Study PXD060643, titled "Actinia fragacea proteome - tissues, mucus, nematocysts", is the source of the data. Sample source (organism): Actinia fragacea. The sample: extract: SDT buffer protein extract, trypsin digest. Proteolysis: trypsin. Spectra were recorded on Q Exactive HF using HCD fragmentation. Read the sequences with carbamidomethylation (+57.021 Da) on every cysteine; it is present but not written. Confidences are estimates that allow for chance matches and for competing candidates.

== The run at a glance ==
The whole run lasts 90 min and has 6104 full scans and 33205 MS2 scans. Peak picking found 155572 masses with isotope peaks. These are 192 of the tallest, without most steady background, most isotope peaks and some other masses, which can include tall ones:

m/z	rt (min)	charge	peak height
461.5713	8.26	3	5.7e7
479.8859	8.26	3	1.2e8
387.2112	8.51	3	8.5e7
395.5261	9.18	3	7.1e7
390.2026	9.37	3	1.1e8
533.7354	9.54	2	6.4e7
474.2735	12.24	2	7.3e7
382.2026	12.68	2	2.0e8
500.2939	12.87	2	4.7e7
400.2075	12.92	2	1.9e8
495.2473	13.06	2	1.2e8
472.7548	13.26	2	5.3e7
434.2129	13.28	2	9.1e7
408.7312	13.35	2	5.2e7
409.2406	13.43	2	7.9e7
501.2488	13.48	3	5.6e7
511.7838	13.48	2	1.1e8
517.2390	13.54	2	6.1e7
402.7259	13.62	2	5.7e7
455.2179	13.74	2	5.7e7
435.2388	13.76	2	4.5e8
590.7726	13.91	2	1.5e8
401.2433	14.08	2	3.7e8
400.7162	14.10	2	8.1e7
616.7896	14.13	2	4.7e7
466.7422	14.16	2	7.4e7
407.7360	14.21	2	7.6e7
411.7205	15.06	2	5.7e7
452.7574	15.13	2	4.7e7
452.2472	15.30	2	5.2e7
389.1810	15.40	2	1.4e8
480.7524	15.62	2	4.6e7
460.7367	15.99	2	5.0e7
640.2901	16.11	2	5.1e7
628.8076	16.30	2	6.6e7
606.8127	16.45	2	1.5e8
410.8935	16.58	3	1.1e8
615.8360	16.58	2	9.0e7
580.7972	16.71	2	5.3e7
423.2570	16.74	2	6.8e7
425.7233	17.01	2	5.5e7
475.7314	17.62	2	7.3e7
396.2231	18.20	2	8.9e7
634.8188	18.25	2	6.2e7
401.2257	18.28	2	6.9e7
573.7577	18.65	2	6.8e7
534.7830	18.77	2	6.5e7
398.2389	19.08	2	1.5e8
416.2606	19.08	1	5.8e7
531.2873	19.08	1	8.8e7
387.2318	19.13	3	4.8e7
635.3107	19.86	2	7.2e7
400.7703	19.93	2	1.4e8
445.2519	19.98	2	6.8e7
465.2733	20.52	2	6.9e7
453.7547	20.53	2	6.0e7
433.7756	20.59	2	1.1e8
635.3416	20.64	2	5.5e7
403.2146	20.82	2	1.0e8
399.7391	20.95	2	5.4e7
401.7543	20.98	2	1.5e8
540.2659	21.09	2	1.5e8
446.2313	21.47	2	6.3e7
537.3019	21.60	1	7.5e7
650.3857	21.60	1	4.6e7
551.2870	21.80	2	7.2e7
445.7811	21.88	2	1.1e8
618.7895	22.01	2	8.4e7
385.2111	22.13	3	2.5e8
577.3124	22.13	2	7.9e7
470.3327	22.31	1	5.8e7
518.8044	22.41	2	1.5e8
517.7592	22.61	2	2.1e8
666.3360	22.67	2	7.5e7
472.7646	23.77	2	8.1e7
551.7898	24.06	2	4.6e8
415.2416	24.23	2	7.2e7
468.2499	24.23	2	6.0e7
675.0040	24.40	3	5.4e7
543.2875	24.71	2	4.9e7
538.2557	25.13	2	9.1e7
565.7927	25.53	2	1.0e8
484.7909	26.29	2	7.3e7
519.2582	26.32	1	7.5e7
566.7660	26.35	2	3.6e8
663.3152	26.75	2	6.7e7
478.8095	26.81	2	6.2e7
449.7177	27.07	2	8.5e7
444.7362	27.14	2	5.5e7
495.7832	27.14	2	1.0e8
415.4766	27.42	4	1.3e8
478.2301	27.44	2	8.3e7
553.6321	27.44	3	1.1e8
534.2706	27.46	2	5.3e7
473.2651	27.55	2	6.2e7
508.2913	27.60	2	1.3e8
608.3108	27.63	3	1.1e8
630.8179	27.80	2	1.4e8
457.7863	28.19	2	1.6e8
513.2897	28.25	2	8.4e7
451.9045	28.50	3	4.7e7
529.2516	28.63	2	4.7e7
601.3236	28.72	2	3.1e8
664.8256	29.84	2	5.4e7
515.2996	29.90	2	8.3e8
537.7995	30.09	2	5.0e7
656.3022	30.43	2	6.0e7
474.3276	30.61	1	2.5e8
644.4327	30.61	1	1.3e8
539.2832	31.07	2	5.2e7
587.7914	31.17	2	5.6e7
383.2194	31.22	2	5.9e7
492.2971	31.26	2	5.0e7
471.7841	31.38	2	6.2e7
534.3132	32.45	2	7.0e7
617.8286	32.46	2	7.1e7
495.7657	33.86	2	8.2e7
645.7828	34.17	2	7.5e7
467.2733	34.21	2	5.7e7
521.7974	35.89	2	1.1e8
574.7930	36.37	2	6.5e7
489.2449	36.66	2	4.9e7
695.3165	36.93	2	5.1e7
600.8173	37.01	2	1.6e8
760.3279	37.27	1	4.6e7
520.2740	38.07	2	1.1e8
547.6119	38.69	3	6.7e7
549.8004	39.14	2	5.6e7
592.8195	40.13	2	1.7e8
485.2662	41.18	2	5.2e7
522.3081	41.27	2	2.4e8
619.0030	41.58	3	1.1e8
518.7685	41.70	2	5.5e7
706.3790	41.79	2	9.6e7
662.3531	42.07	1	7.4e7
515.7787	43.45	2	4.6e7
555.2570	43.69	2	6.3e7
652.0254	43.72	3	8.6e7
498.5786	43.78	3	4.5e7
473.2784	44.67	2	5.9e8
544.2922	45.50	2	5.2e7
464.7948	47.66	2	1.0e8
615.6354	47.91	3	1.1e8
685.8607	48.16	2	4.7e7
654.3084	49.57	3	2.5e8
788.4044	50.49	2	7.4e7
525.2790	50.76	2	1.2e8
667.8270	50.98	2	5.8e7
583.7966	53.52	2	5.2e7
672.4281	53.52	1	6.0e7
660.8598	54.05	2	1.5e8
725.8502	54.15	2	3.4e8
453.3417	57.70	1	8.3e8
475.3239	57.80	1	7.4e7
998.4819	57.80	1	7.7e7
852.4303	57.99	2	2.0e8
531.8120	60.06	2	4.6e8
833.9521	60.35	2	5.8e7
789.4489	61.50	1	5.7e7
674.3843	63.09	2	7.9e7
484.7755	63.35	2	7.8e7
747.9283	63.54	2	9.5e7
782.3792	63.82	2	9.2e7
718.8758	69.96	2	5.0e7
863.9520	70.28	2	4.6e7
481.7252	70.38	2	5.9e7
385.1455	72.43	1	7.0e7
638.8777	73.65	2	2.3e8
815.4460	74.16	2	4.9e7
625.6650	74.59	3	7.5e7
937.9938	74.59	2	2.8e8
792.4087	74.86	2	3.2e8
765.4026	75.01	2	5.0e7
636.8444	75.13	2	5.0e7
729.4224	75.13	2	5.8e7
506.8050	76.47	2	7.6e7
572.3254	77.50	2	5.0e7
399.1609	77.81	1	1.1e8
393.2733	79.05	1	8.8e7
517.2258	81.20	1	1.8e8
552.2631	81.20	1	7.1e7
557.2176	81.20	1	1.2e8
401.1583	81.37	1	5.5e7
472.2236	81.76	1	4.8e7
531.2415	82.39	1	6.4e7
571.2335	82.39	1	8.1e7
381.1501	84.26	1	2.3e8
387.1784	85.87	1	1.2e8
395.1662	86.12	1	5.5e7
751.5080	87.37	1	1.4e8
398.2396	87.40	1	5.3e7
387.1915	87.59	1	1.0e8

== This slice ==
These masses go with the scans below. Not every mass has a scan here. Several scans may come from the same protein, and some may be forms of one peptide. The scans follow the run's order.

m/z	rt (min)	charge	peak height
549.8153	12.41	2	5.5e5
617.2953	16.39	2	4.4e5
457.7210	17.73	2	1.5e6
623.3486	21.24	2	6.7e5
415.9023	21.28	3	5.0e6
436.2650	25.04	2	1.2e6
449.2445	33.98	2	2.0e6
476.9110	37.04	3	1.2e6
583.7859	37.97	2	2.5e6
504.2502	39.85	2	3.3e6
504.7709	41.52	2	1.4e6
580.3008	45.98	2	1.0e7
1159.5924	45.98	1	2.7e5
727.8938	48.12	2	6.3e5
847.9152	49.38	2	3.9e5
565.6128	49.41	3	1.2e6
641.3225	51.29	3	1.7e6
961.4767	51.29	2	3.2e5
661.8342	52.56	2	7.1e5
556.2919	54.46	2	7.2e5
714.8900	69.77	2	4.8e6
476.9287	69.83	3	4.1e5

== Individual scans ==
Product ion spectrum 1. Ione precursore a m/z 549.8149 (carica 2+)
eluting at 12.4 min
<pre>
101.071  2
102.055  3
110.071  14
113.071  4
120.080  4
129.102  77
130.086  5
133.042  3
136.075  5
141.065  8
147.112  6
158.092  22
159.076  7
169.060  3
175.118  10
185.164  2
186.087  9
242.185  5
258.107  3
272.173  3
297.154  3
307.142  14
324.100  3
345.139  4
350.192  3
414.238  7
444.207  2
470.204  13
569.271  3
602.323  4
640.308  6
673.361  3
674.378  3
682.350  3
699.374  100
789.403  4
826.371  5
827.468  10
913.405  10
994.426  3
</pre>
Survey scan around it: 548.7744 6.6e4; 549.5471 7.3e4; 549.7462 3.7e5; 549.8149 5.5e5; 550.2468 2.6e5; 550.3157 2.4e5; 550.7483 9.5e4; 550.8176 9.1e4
Peaks accounted for:
m/z 175.118: y1
m/z 602.323: y5
m/z 699.374: y6
m/z 350.192: y6++
m/z 827.468: y7
m/z 414.238: y7++
m/z 159.076: b2
m/z 158.092: y1-NH3
m/z 682.350: y6-NH3
m/z 141.065: b2-H2O
m/z 242.185: int(LK)
m/z 297.154: int(PAQ)
m/z 101.071: imm(Q)
m/z 102.055: imm(E)
Sequence: TGLKPAQVER
P(correct): 99%
Other candidates: none
Source protein: Aspartate aminotransferase, mitochondrial (LOC116288528, A0A6P8H6T5, Actinia tenebrosa)

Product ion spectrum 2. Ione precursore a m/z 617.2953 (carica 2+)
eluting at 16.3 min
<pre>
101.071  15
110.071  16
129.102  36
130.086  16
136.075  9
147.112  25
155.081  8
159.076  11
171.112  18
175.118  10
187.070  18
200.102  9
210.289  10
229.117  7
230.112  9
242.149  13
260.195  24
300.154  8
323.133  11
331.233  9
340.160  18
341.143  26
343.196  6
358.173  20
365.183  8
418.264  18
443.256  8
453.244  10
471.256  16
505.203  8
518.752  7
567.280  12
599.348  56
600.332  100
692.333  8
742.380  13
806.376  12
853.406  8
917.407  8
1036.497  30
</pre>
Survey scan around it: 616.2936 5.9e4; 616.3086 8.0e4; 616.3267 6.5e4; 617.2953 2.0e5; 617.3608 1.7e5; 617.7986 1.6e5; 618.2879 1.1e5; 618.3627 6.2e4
Peaks accounted for:
m/z 147.112: y1
m/z 365.183: y3
m/z 692.333: y6
m/z 806.376: y7
m/z 187.070: b2
m/z 300.154: b3
m/z 129.102: y1-H2O
m/z 130.086: y1-NH3
m/z 742.380: y7-CH4SO
m/z 917.407: y8-NH3
m/z 159.076: a2
m/z 101.071: imm(Q)
Sequence: DALQNAQQAM[Oxidation]K
P(correct): 99%
Other candidates: none
Source protein: Filamin-A-like (LOC116305872, A0A6P8IWE9, Actinia tenebrosa)

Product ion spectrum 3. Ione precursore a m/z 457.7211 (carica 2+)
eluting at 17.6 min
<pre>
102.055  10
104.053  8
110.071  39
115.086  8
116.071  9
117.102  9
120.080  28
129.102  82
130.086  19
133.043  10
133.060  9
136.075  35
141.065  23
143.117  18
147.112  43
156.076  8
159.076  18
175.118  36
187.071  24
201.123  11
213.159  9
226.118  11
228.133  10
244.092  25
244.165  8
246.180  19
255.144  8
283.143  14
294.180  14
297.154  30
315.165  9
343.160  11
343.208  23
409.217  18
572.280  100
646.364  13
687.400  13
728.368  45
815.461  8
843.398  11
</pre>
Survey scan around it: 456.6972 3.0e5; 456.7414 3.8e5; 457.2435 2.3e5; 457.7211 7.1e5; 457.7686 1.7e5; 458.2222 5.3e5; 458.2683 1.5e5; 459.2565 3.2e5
Peaks accounted for:
m/z 175.118: y1
m/z 409.217: y3
m/z 572.280: y4
m/z 728.368: y6
m/z 843.398: y7
m/z 187.071: b2
m/z 244.092: b3
m/z 343.160: b4
m/z 159.076: a2
m/z 315.165: a4
m/z 136.075: imm(Y)
Sequence: ADGVYYAR
P(correct): 99%
Other candidates: none
Source protein: Probable aminopeptidase NPEPL1 (LOC116306163, A0A6P8IY42, Actinia tenebrosa)

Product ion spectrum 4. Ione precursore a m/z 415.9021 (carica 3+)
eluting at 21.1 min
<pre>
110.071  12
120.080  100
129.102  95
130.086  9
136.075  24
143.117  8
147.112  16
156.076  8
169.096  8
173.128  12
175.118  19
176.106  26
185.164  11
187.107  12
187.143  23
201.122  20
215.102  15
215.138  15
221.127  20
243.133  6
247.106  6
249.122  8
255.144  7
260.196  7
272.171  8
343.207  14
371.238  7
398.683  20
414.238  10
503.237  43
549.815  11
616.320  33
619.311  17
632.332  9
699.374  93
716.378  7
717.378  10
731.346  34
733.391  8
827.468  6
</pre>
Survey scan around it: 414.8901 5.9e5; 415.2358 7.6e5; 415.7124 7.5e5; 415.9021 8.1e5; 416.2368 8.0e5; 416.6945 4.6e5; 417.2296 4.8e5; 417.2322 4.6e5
Compared with scan 1, the neutral mass is about 147.07 Da heavier. Recurring here: scan 1's y1, y6, y7 and y7++.
Peaks accounted for:
m/z 175.118: y1
m/z 699.374: y6
m/z 827.468: y7
m/z 414.238: y7++
m/z 549.815: y10++
m/z 249.122: b2
m/z 221.127: a2
m/z 120.080: imm(F)
Sequence: FTGLKPAQVER
P(correct): 99%
Other candidates: none
Source protein: Aspartate aminotransferase, mitochondrial (LOC116288528, A0A6P8H6T5, Actinia tenebrosa)

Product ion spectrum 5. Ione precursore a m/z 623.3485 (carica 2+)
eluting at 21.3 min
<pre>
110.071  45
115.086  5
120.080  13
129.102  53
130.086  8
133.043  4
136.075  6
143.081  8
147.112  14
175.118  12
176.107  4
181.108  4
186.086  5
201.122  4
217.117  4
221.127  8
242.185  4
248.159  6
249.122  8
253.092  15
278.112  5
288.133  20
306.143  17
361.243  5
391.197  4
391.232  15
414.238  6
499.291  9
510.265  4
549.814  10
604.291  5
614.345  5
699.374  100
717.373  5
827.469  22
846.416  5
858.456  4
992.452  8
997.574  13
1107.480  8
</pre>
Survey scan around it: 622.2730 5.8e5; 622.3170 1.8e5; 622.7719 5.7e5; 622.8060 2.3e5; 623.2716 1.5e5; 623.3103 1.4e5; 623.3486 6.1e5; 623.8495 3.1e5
Same neutral mass as scan 4, at another charge and at about the same time. Shared peaks include scan 4's b2, y1, y6, y7, y7++ and y10++.
Peaks accounted for:
m/z 175.118: y1
m/z 699.374: y6
m/z 827.469: y7
m/z 414.238: y7++
m/z 997.574: y9
m/z 499.291: y9++
m/z 549.814: y10++
m/z 249.122: b2
m/z 306.143: b3
m/z 288.133: b3-H2O
m/z 221.127: a2
m/z 614.345: precursor-H2O++
m/z 242.185: int(LK)
m/z 120.080: imm(F)
Sequence: FTGLKPAQVER
P(correct): 99%
Other candidates: none
Source protein: Aspartate aminotransferase, mitochondrial (LOC116288528, A0A6P8H6T5, Actinia tenebrosa)

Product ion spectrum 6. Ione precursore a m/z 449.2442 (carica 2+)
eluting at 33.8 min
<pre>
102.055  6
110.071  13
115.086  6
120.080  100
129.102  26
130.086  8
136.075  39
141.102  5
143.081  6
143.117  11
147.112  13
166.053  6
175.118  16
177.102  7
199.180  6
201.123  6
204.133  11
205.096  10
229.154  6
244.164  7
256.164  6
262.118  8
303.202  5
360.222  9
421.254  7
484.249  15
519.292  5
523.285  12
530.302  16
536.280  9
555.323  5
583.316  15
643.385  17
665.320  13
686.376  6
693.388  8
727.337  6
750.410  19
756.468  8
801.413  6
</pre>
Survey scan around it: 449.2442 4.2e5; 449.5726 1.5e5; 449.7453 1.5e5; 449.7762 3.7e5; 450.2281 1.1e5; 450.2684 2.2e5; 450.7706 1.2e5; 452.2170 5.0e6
Peaks accounted for:
m/z 147.112: y1
m/z 204.133: y2
m/z 303.202: y3
m/z 360.222: y4
m/z 523.285: y5
m/z 693.388: y7
m/z 750.410: y8
m/z 205.096: b2
m/z 262.118: b3
m/z 129.102: y1-H2O
m/z 130.086: y1-NH3
m/z 177.102: a2
m/z 120.080: imm(F)
m/z 136.075: imm(Y)
Sequence: FGGIYGVGK
P(correct): 99%
Other candidates: none
Source protein: Probable aminopeptidase NPEPL1 (LOC116306163, A0A6P8IY42, Actinia tenebrosa)

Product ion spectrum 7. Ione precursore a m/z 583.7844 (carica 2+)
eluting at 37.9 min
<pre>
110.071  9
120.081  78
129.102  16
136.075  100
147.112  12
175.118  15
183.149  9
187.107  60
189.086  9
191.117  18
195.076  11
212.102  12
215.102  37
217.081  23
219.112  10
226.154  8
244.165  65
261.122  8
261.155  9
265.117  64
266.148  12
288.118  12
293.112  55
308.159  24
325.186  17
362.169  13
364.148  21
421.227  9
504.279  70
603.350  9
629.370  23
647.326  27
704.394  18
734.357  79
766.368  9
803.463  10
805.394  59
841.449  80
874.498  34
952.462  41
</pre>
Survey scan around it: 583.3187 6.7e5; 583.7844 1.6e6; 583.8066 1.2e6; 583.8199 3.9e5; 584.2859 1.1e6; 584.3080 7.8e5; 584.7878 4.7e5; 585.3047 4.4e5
Peaks accounted for:
m/z 175.118: y1
m/z 647.326: y6
m/z 734.357: y7
m/z 805.394: y8
m/z 952.462: y9
m/z 215.102: b2
m/z 362.169: b3
m/z 187.107: a2
m/z 120.081: imm(F)
Sequence: DVFASGCAIAR
P(correct): 99%
Other candidates: none
Source protein: Probable aminopeptidase NPEPL1 (LOC116306163, A0A6P8IY42, Actinia tenebrosa)

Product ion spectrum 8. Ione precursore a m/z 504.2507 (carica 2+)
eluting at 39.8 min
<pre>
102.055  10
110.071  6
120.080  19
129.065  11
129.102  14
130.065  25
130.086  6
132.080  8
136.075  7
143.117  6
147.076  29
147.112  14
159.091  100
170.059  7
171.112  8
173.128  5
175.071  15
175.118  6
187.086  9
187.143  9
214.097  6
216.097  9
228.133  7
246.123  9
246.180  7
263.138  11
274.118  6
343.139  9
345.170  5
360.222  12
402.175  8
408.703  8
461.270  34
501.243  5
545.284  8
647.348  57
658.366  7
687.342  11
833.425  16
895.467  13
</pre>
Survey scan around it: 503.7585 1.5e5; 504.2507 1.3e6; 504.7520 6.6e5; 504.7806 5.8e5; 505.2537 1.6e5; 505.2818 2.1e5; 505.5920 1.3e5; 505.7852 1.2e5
Peaks accounted for:
m/z 147.112: y1
m/z 246.180: y2
m/z 360.222: y3
m/z 461.270: y4
m/z 647.348: y5
m/z 833.425: y6
m/z 175.071: b2
m/z 129.102: y1-H2O
m/z 130.086: y1-NH3
m/z 408.703: y6-NH3++
m/z 343.139: b3-H2O
m/z 147.076: a2
m/z 216.097: int(TN)
m/z 246.123: int(SW-CO)
m/z 274.118: int(SW)
m/z 402.175: int(WTN)
m/z 501.243: int(WTNV)
m/z 159.091: imm(W)
Sequence: SSWWTNVK
P(correct): 99%
Other candidates: none
Source protein: Aspartate aminotransferase, mitochondrial (LOC116288528, A0A6P8H6T5, Actinia tenebrosa)

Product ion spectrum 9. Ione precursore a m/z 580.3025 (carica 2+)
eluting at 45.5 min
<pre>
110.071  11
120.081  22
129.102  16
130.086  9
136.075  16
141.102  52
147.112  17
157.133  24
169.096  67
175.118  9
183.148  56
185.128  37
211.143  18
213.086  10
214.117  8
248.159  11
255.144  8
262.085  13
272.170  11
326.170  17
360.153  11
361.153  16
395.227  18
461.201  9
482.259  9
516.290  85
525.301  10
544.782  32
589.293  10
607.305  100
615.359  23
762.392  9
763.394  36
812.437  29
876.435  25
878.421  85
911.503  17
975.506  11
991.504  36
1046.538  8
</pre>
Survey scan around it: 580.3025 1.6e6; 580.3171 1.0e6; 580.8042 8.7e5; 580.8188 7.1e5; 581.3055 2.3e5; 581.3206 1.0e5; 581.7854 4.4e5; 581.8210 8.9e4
Peaks accounted for:
m/z 147.112: y1
m/z 248.159: y2
m/z 395.227: y3
m/z 607.305: y5
m/z 763.394: y7
m/z 878.421: y8
m/z 991.504: y9
m/z 544.782: y10++
m/z 169.096: b2
m/z 129.102: y1-H2O
m/z 130.086: y1-NH3
m/z 589.293: y5-H2O
m/z 141.102: a2
m/z 183.148: int(PI-CO)
m/z 211.143: int(PI)
m/z 213.086: int(PD)
m/z 326.170: int(PID)
m/z 360.153: int(PDF)
m/z 461.201: int(PDFT)
m/z 482.259: int(PIDGV)
m/z 120.081: imm(F)
Sequence: APIDGVPDFTK
P(correct): 99%
Other candidates: none
Source protein: Aspartate aminotransferase, mitochondrial (LOC116288528, A0A6P8H6T5, Actinia tenebrosa)

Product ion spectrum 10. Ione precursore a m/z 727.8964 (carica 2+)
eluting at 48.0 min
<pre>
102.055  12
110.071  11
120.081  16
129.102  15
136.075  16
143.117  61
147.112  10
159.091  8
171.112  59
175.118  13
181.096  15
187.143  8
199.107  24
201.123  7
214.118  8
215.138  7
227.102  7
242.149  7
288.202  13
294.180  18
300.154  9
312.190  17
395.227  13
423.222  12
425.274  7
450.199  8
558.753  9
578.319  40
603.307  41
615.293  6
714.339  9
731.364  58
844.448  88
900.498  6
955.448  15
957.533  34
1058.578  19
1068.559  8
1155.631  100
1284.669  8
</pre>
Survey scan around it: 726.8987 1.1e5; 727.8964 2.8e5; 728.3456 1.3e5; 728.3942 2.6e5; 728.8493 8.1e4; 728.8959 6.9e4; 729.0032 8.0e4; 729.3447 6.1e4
Peaks accounted for:
m/z 175.118: y1
m/z 288.202: y2
m/z 603.307: y5
m/z 731.364: y6
m/z 844.448: y7
m/z 957.533: y8
m/z 1058.578: y9
m/z 1155.631: y10
m/z 578.319: y10++
m/z 1284.669: y11
m/z 171.112: b2
m/z 300.154: b3
m/z 714.339: y6-NH3
m/z 143.117: a2
m/z 181.096: int(PT-H2O)
m/z 187.143: int(TI-CO)
m/z 199.107: int(PT)
m/z 215.138: int(TI)
m/z 227.102: int(EP)
m/z 242.149: int(IQ)
m/z 294.180: int(PTI-H2O)
m/z 312.190: int(PTI)
m/z 425.274: int(PTII)
m/z 102.055: imm(E)
Sequence: GIEPTIIQGEELR
P(correct): 99%
Other candidates: none
Source protein: Probable aminopeptidase NPEPL1 (LOC116306163, A0A6P8IY42, Actinia tenebrosa)

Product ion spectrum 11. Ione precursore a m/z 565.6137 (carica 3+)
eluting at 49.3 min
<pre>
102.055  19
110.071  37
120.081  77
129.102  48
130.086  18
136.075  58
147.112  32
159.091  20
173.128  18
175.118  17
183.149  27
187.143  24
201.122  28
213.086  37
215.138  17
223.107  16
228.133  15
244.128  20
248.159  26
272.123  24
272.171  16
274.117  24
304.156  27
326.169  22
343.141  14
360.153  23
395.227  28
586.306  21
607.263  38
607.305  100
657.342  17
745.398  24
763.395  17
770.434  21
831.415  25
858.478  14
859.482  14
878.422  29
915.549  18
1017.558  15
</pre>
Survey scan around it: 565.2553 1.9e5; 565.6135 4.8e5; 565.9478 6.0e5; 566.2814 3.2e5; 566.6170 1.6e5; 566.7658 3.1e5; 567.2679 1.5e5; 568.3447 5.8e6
Relative to scan 9, the neutral mass is about 535.23 Da heavier. The peaks in common include that scan's y1, y2, y3, y5, y7 and y8.
Peaks accounted for:
m/z 147.112: y1
m/z 248.159: y2
m/z 395.227: y3
m/z 607.305: y5
m/z 304.156: y5++
m/z 763.395: y7
m/z 878.422: y8
m/z 244.128: b2
m/z 129.102: y1-H2O
m/z 130.086: y1-NH3
m/z 213.086: int(PD)
m/z 272.123: int(DGV)
m/z 326.169: int(PID)
m/z 360.153: int(PDF)
m/z 102.055: imm(E)
m/z 120.081: imm(F)
m/z 136.075: imm(Y)
Sequence: DKEYAPIDGVPDFTK
P(correct): 99%
Other candidates: none
Source protein: Aspartate aminotransferase, mitochondrial (LOC116288528, A0A6P8H6T5, Actinia tenebrosa)

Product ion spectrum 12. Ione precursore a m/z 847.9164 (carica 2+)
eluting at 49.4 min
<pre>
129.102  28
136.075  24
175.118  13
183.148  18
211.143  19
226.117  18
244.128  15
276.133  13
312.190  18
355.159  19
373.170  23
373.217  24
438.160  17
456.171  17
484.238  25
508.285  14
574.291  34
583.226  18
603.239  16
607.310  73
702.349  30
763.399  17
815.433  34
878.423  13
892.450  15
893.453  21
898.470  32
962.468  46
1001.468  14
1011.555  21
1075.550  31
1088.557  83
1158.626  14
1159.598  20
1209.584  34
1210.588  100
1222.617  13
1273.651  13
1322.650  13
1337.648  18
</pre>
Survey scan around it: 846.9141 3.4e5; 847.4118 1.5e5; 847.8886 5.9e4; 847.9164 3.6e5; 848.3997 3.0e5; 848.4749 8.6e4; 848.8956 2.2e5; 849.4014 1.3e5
The same neutral mass as scan 11, in a different charge state and at about the same time. Recurring here: that scan's b2, y5, y7 and y8.
Peaks accounted for:
m/z 607.310: y5
m/z 763.399: y7
m/z 878.423: y8
m/z 1088.557: y10
m/z 1159.598: y11
m/z 1322.650: y12
m/z 244.128: b2
m/z 373.170: b3
m/z 129.102: y1-H2O
m/z 226.117: b2-H2O
m/z 355.159: b3-H2O
m/z 136.075: imm(Y)
Sequence: DKEYAPIDGVPDFTK
P(correct): 99%
Other candidates: none
Source protein: Aspartate aminotransferase, mitochondrial (LOC116288528, A0A6P8H6T5, Actinia tenebrosa)

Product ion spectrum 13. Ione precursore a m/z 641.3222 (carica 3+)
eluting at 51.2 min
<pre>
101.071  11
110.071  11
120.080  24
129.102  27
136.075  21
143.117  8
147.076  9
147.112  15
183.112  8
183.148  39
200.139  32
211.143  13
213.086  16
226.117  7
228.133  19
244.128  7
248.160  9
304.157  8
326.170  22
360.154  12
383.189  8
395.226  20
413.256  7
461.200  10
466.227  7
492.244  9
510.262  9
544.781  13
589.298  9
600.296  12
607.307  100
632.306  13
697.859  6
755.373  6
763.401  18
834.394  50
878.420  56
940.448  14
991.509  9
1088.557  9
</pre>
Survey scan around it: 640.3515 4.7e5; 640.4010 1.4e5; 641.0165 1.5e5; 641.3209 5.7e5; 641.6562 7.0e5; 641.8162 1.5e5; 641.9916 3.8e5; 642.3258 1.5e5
Against scan 11, this peptide measures about 227.13 Da heavier. Recurring here: scan 11's y1, y2, y3, y5, y5++, y7 and y8.
Peaks accounted for:
m/z 147.112: y1
m/z 248.160: y2
m/z 395.226: y3
m/z 607.307: y5
m/z 304.157: y5++
m/z 763.401: y7
m/z 878.420: y8
m/z 991.509: y9
m/z 1088.557: y10
m/z 544.781: y10++
m/z 228.133: b2
m/z 600.296: b5
m/z 834.394: b7
m/z 466.227: b8++
m/z 129.102: y1-H2O
m/z 492.244: y4-H2O
m/z 589.298: y5-H2O
m/z 200.139: a2
m/z 183.148: int(PI-CO)
m/z 211.143: int(PI)
m/z 213.086: int(PD)
m/z 244.128: int(DK)
m/z 326.170: int(PID)
m/z 360.154: int(PDF)
m/z 383.189: int(PIDG)
m/z 461.200: int(EYAP)
m/z 120.080: imm(F)
m/z 136.075: imm(Y)
Sequence: NLDKEYAPIDGVPDFTK
P(correct): 99%
Other candidates: none
Source protein: Aspartate aminotransferase, mitochondrial (LOC116288528, A0A6P8H6T5, Actinia tenebrosa)

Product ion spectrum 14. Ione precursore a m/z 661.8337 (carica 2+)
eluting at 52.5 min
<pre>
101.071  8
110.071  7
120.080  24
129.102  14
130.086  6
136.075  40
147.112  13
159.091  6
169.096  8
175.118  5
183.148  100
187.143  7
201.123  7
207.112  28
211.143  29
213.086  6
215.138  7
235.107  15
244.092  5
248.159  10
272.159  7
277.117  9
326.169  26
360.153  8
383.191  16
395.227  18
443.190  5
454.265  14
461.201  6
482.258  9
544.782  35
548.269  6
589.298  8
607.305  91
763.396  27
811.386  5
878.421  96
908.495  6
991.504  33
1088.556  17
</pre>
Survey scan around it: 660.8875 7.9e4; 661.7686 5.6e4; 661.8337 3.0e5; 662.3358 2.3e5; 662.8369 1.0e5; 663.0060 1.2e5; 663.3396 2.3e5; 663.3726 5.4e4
Against scan 9, the neutral mass is about 163.06 Da heavier. Recurring here: that scan's y1, y2, y3, y5, y7, y8, y9 and y10++.
Peaks accounted for:
m/z 147.112: y1
m/z 248.159: y2
m/z 395.227: y3
m/z 607.305: y5
m/z 763.396: y7
m/z 878.421: y8
m/z 991.504: y9
m/z 1088.556: y10
m/z 544.782: y10++
m/z 235.107: b2
m/z 129.102: y1-H2O
m/z 130.086: y1-NH3
m/z 589.298: y5-H2O
m/z 207.112: a2
m/z 169.096: int(AP)
m/z 183.148: int(PI-CO)
m/z 211.143: int(PI)
m/z 213.086: int(PD)
m/z 326.169: int(PID)
m/z 360.153: int(PDF)
m/z 383.191: int(PIDG)
m/z 461.201: int(PDFT)
m/z 482.258: int(PIDGV)
m/z 120.080: imm(F)
m/z 136.075: imm(Y)
Sequence: YAPIDGVPDFTK
P(correct): 99%
Other candidates: none
Source protein: Aspartate aminotransferase, mitochondrial (LOC116288528, A0A6P8H6T5, Actinia tenebrosa)

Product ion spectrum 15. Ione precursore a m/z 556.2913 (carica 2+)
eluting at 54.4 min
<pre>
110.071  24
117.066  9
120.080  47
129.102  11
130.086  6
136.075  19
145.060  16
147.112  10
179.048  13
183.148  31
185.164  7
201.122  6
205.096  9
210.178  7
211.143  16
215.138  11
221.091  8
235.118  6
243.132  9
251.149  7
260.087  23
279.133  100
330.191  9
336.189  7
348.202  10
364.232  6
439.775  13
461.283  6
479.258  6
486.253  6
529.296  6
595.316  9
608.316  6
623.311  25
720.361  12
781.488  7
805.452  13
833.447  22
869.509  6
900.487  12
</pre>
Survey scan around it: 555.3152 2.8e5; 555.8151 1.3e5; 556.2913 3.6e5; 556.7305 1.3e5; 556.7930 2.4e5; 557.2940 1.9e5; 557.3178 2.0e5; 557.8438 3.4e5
Peaks accounted for:
m/z 279.133: y2
m/z 145.060: b2
m/z 260.087: b3
m/z 486.253: b5
m/z 623.311: b6
m/z 720.361: b7
m/z 833.447: b8
m/z 117.066: a2
m/z 595.316: a6
m/z 805.452: a8
m/z 183.148: int(PL-CO)
m/z 211.143: int(PL)
m/z 235.118: int(HP)
m/z 251.149: int(LH)
m/z 348.202: int(LHP)
m/z 364.232: int(LLH)
m/z 461.283: int(LLHP)
m/z 479.258: int(DLLH)
m/z 110.071: imm(H)
m/z 136.075: imm(Y)
Sequence: SGDLLHPLPY
P(correct): 99%
Other candidates: none
Source protein: Probable aminopeptidase NPEPL1 (LOC116306163, A0A6P8IY42, Actinia tenebrosa)

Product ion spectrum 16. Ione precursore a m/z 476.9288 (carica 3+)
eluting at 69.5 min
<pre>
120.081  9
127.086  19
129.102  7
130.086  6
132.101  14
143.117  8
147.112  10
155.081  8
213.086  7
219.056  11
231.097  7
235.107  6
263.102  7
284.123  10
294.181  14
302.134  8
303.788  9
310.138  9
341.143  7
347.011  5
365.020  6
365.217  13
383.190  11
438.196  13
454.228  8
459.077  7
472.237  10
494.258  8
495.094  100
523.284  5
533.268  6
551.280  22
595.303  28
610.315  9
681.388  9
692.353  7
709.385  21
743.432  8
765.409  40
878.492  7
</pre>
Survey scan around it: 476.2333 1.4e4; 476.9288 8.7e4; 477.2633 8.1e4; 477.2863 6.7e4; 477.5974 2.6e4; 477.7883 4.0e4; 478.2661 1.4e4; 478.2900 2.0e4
Peaks accounted for:
m/z 147.112: y1
m/z 294.181: y2
m/z 365.217: y3
m/z 494.258: y4
m/z 595.303: y5
m/z 765.409: y7
m/z 878.492: y8
m/z 155.081: b2
m/z 438.196: b5
m/z 551.280: b6
m/z 129.102: y1-H2O
m/z 130.086: y1-NH3
m/z 533.268: b6-H2O
m/z 127.086: a2
m/z 523.284: a6
m/z 284.123: int(PDA)
m/z 302.134: int(TEA)
m/z 310.138: int(PPD)
m/z 120.081: imm(F)
Sequence: GPPDAILGITEAFK
P(correct): 99%
Other candidates: none
Source protein: Aspartate aminotransferase, mitochondrial (LOC116288528, A0A6P8H6T5, Actinia tenebrosa)

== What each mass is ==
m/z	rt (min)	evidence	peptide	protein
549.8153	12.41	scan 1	TGLKPAQVER	Aspartate aminotransferase, mitochondrial (A0A6P8H6T5)
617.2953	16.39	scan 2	DALQNAQQAM[Oxidation]K	Filamin-A-like (A0A6P8IWE9)
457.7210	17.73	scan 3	ADGVYYAR	Probable aminopeptidase NPEPL1 (A0A6P8IY42)
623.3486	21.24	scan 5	FTGLKPAQVER	Aspartate aminotransferase, mitochondrial (A0A6P8H6T5)
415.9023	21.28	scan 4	FTGLKPAQVER	Aspartate aminotransferase, mitochondrial (A0A6P8H6T5)
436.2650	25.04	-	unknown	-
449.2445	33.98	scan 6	FGGIYGVGK	Probable aminopeptidase NPEPL1 (A0A6P8IY42)
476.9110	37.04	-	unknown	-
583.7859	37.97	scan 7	DVFASGCAIAR	Probable aminopeptidase NPEPL1 (A0A6P8IY42)
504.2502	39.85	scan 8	SSWWTNVK	Aspartate aminotransferase, mitochondrial (A0A6P8H6T5)
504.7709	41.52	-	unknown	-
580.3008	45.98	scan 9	APIDGVPDFTK	Aspartate aminotransferase, mitochondrial (A0A6P8H6T5)
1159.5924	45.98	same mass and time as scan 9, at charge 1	APIDGVPDFTK	Aspartate aminotransferase, mitochondrial (A0A6P8H6T5)
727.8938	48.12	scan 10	GIEPTIIQGEELR	Probable aminopeptidase NPEPL1 (A0A6P8IY42)
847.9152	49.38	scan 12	DKEYAPIDGVPDFTK	Aspartate aminotransferase, mitochondrial (A0A6P8H6T5)
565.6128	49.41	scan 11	DKEYAPIDGVPDFTK	Aspartate aminotransferase, mitochondrial (A0A6P8H6T5)
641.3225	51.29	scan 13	NLDKEYAPIDGVPDFTK	Aspartate aminotransferase, mitochondrial (A0A6P8H6T5)
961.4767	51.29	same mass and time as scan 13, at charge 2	NLDKEYAPIDGVPDFTK	Aspartate aminotransferase, mitochondrial (A0A6P8H6T5)
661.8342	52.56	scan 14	YAPIDGVPDFTK	Aspartate aminotransferase, mitochondrial (A0A6P8H6T5)
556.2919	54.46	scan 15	SGDLLHPLPY	Probable aminopeptidase NPEPL1 (A0A6P8IY42)
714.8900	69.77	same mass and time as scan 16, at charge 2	GPPDAILGITEAFK	Aspartate aminotransferase, mitochondrial (A0A6P8H6T5)
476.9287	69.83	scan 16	GPPDAILGITEAFK	Aspartate aminotransferase, mitochondrial (A0A6P8H6T5)

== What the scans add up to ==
- Scans 1, 4, 5, 8, 9, 11, 12, 13, 14 and 16: 8 peptides of Aspartate aminotransferase, mitochondrial (LOC116288528, A0A6P8H6T5, Actinia tenebrosa). These scans cover residues 26-33, 35-48, 87-103 and 234-244 of its 281 residues.
- Scans 3, 6, 7, 10 and 15: 5 peptides of Probable aminopeptidase NPEPL1 (LOC116306163, A0A6P8IY42, Actinia tenebrosa). These scans cover residues 116-126, 203-215, 219-227, 344-351 and 398-407 of its 503 residues.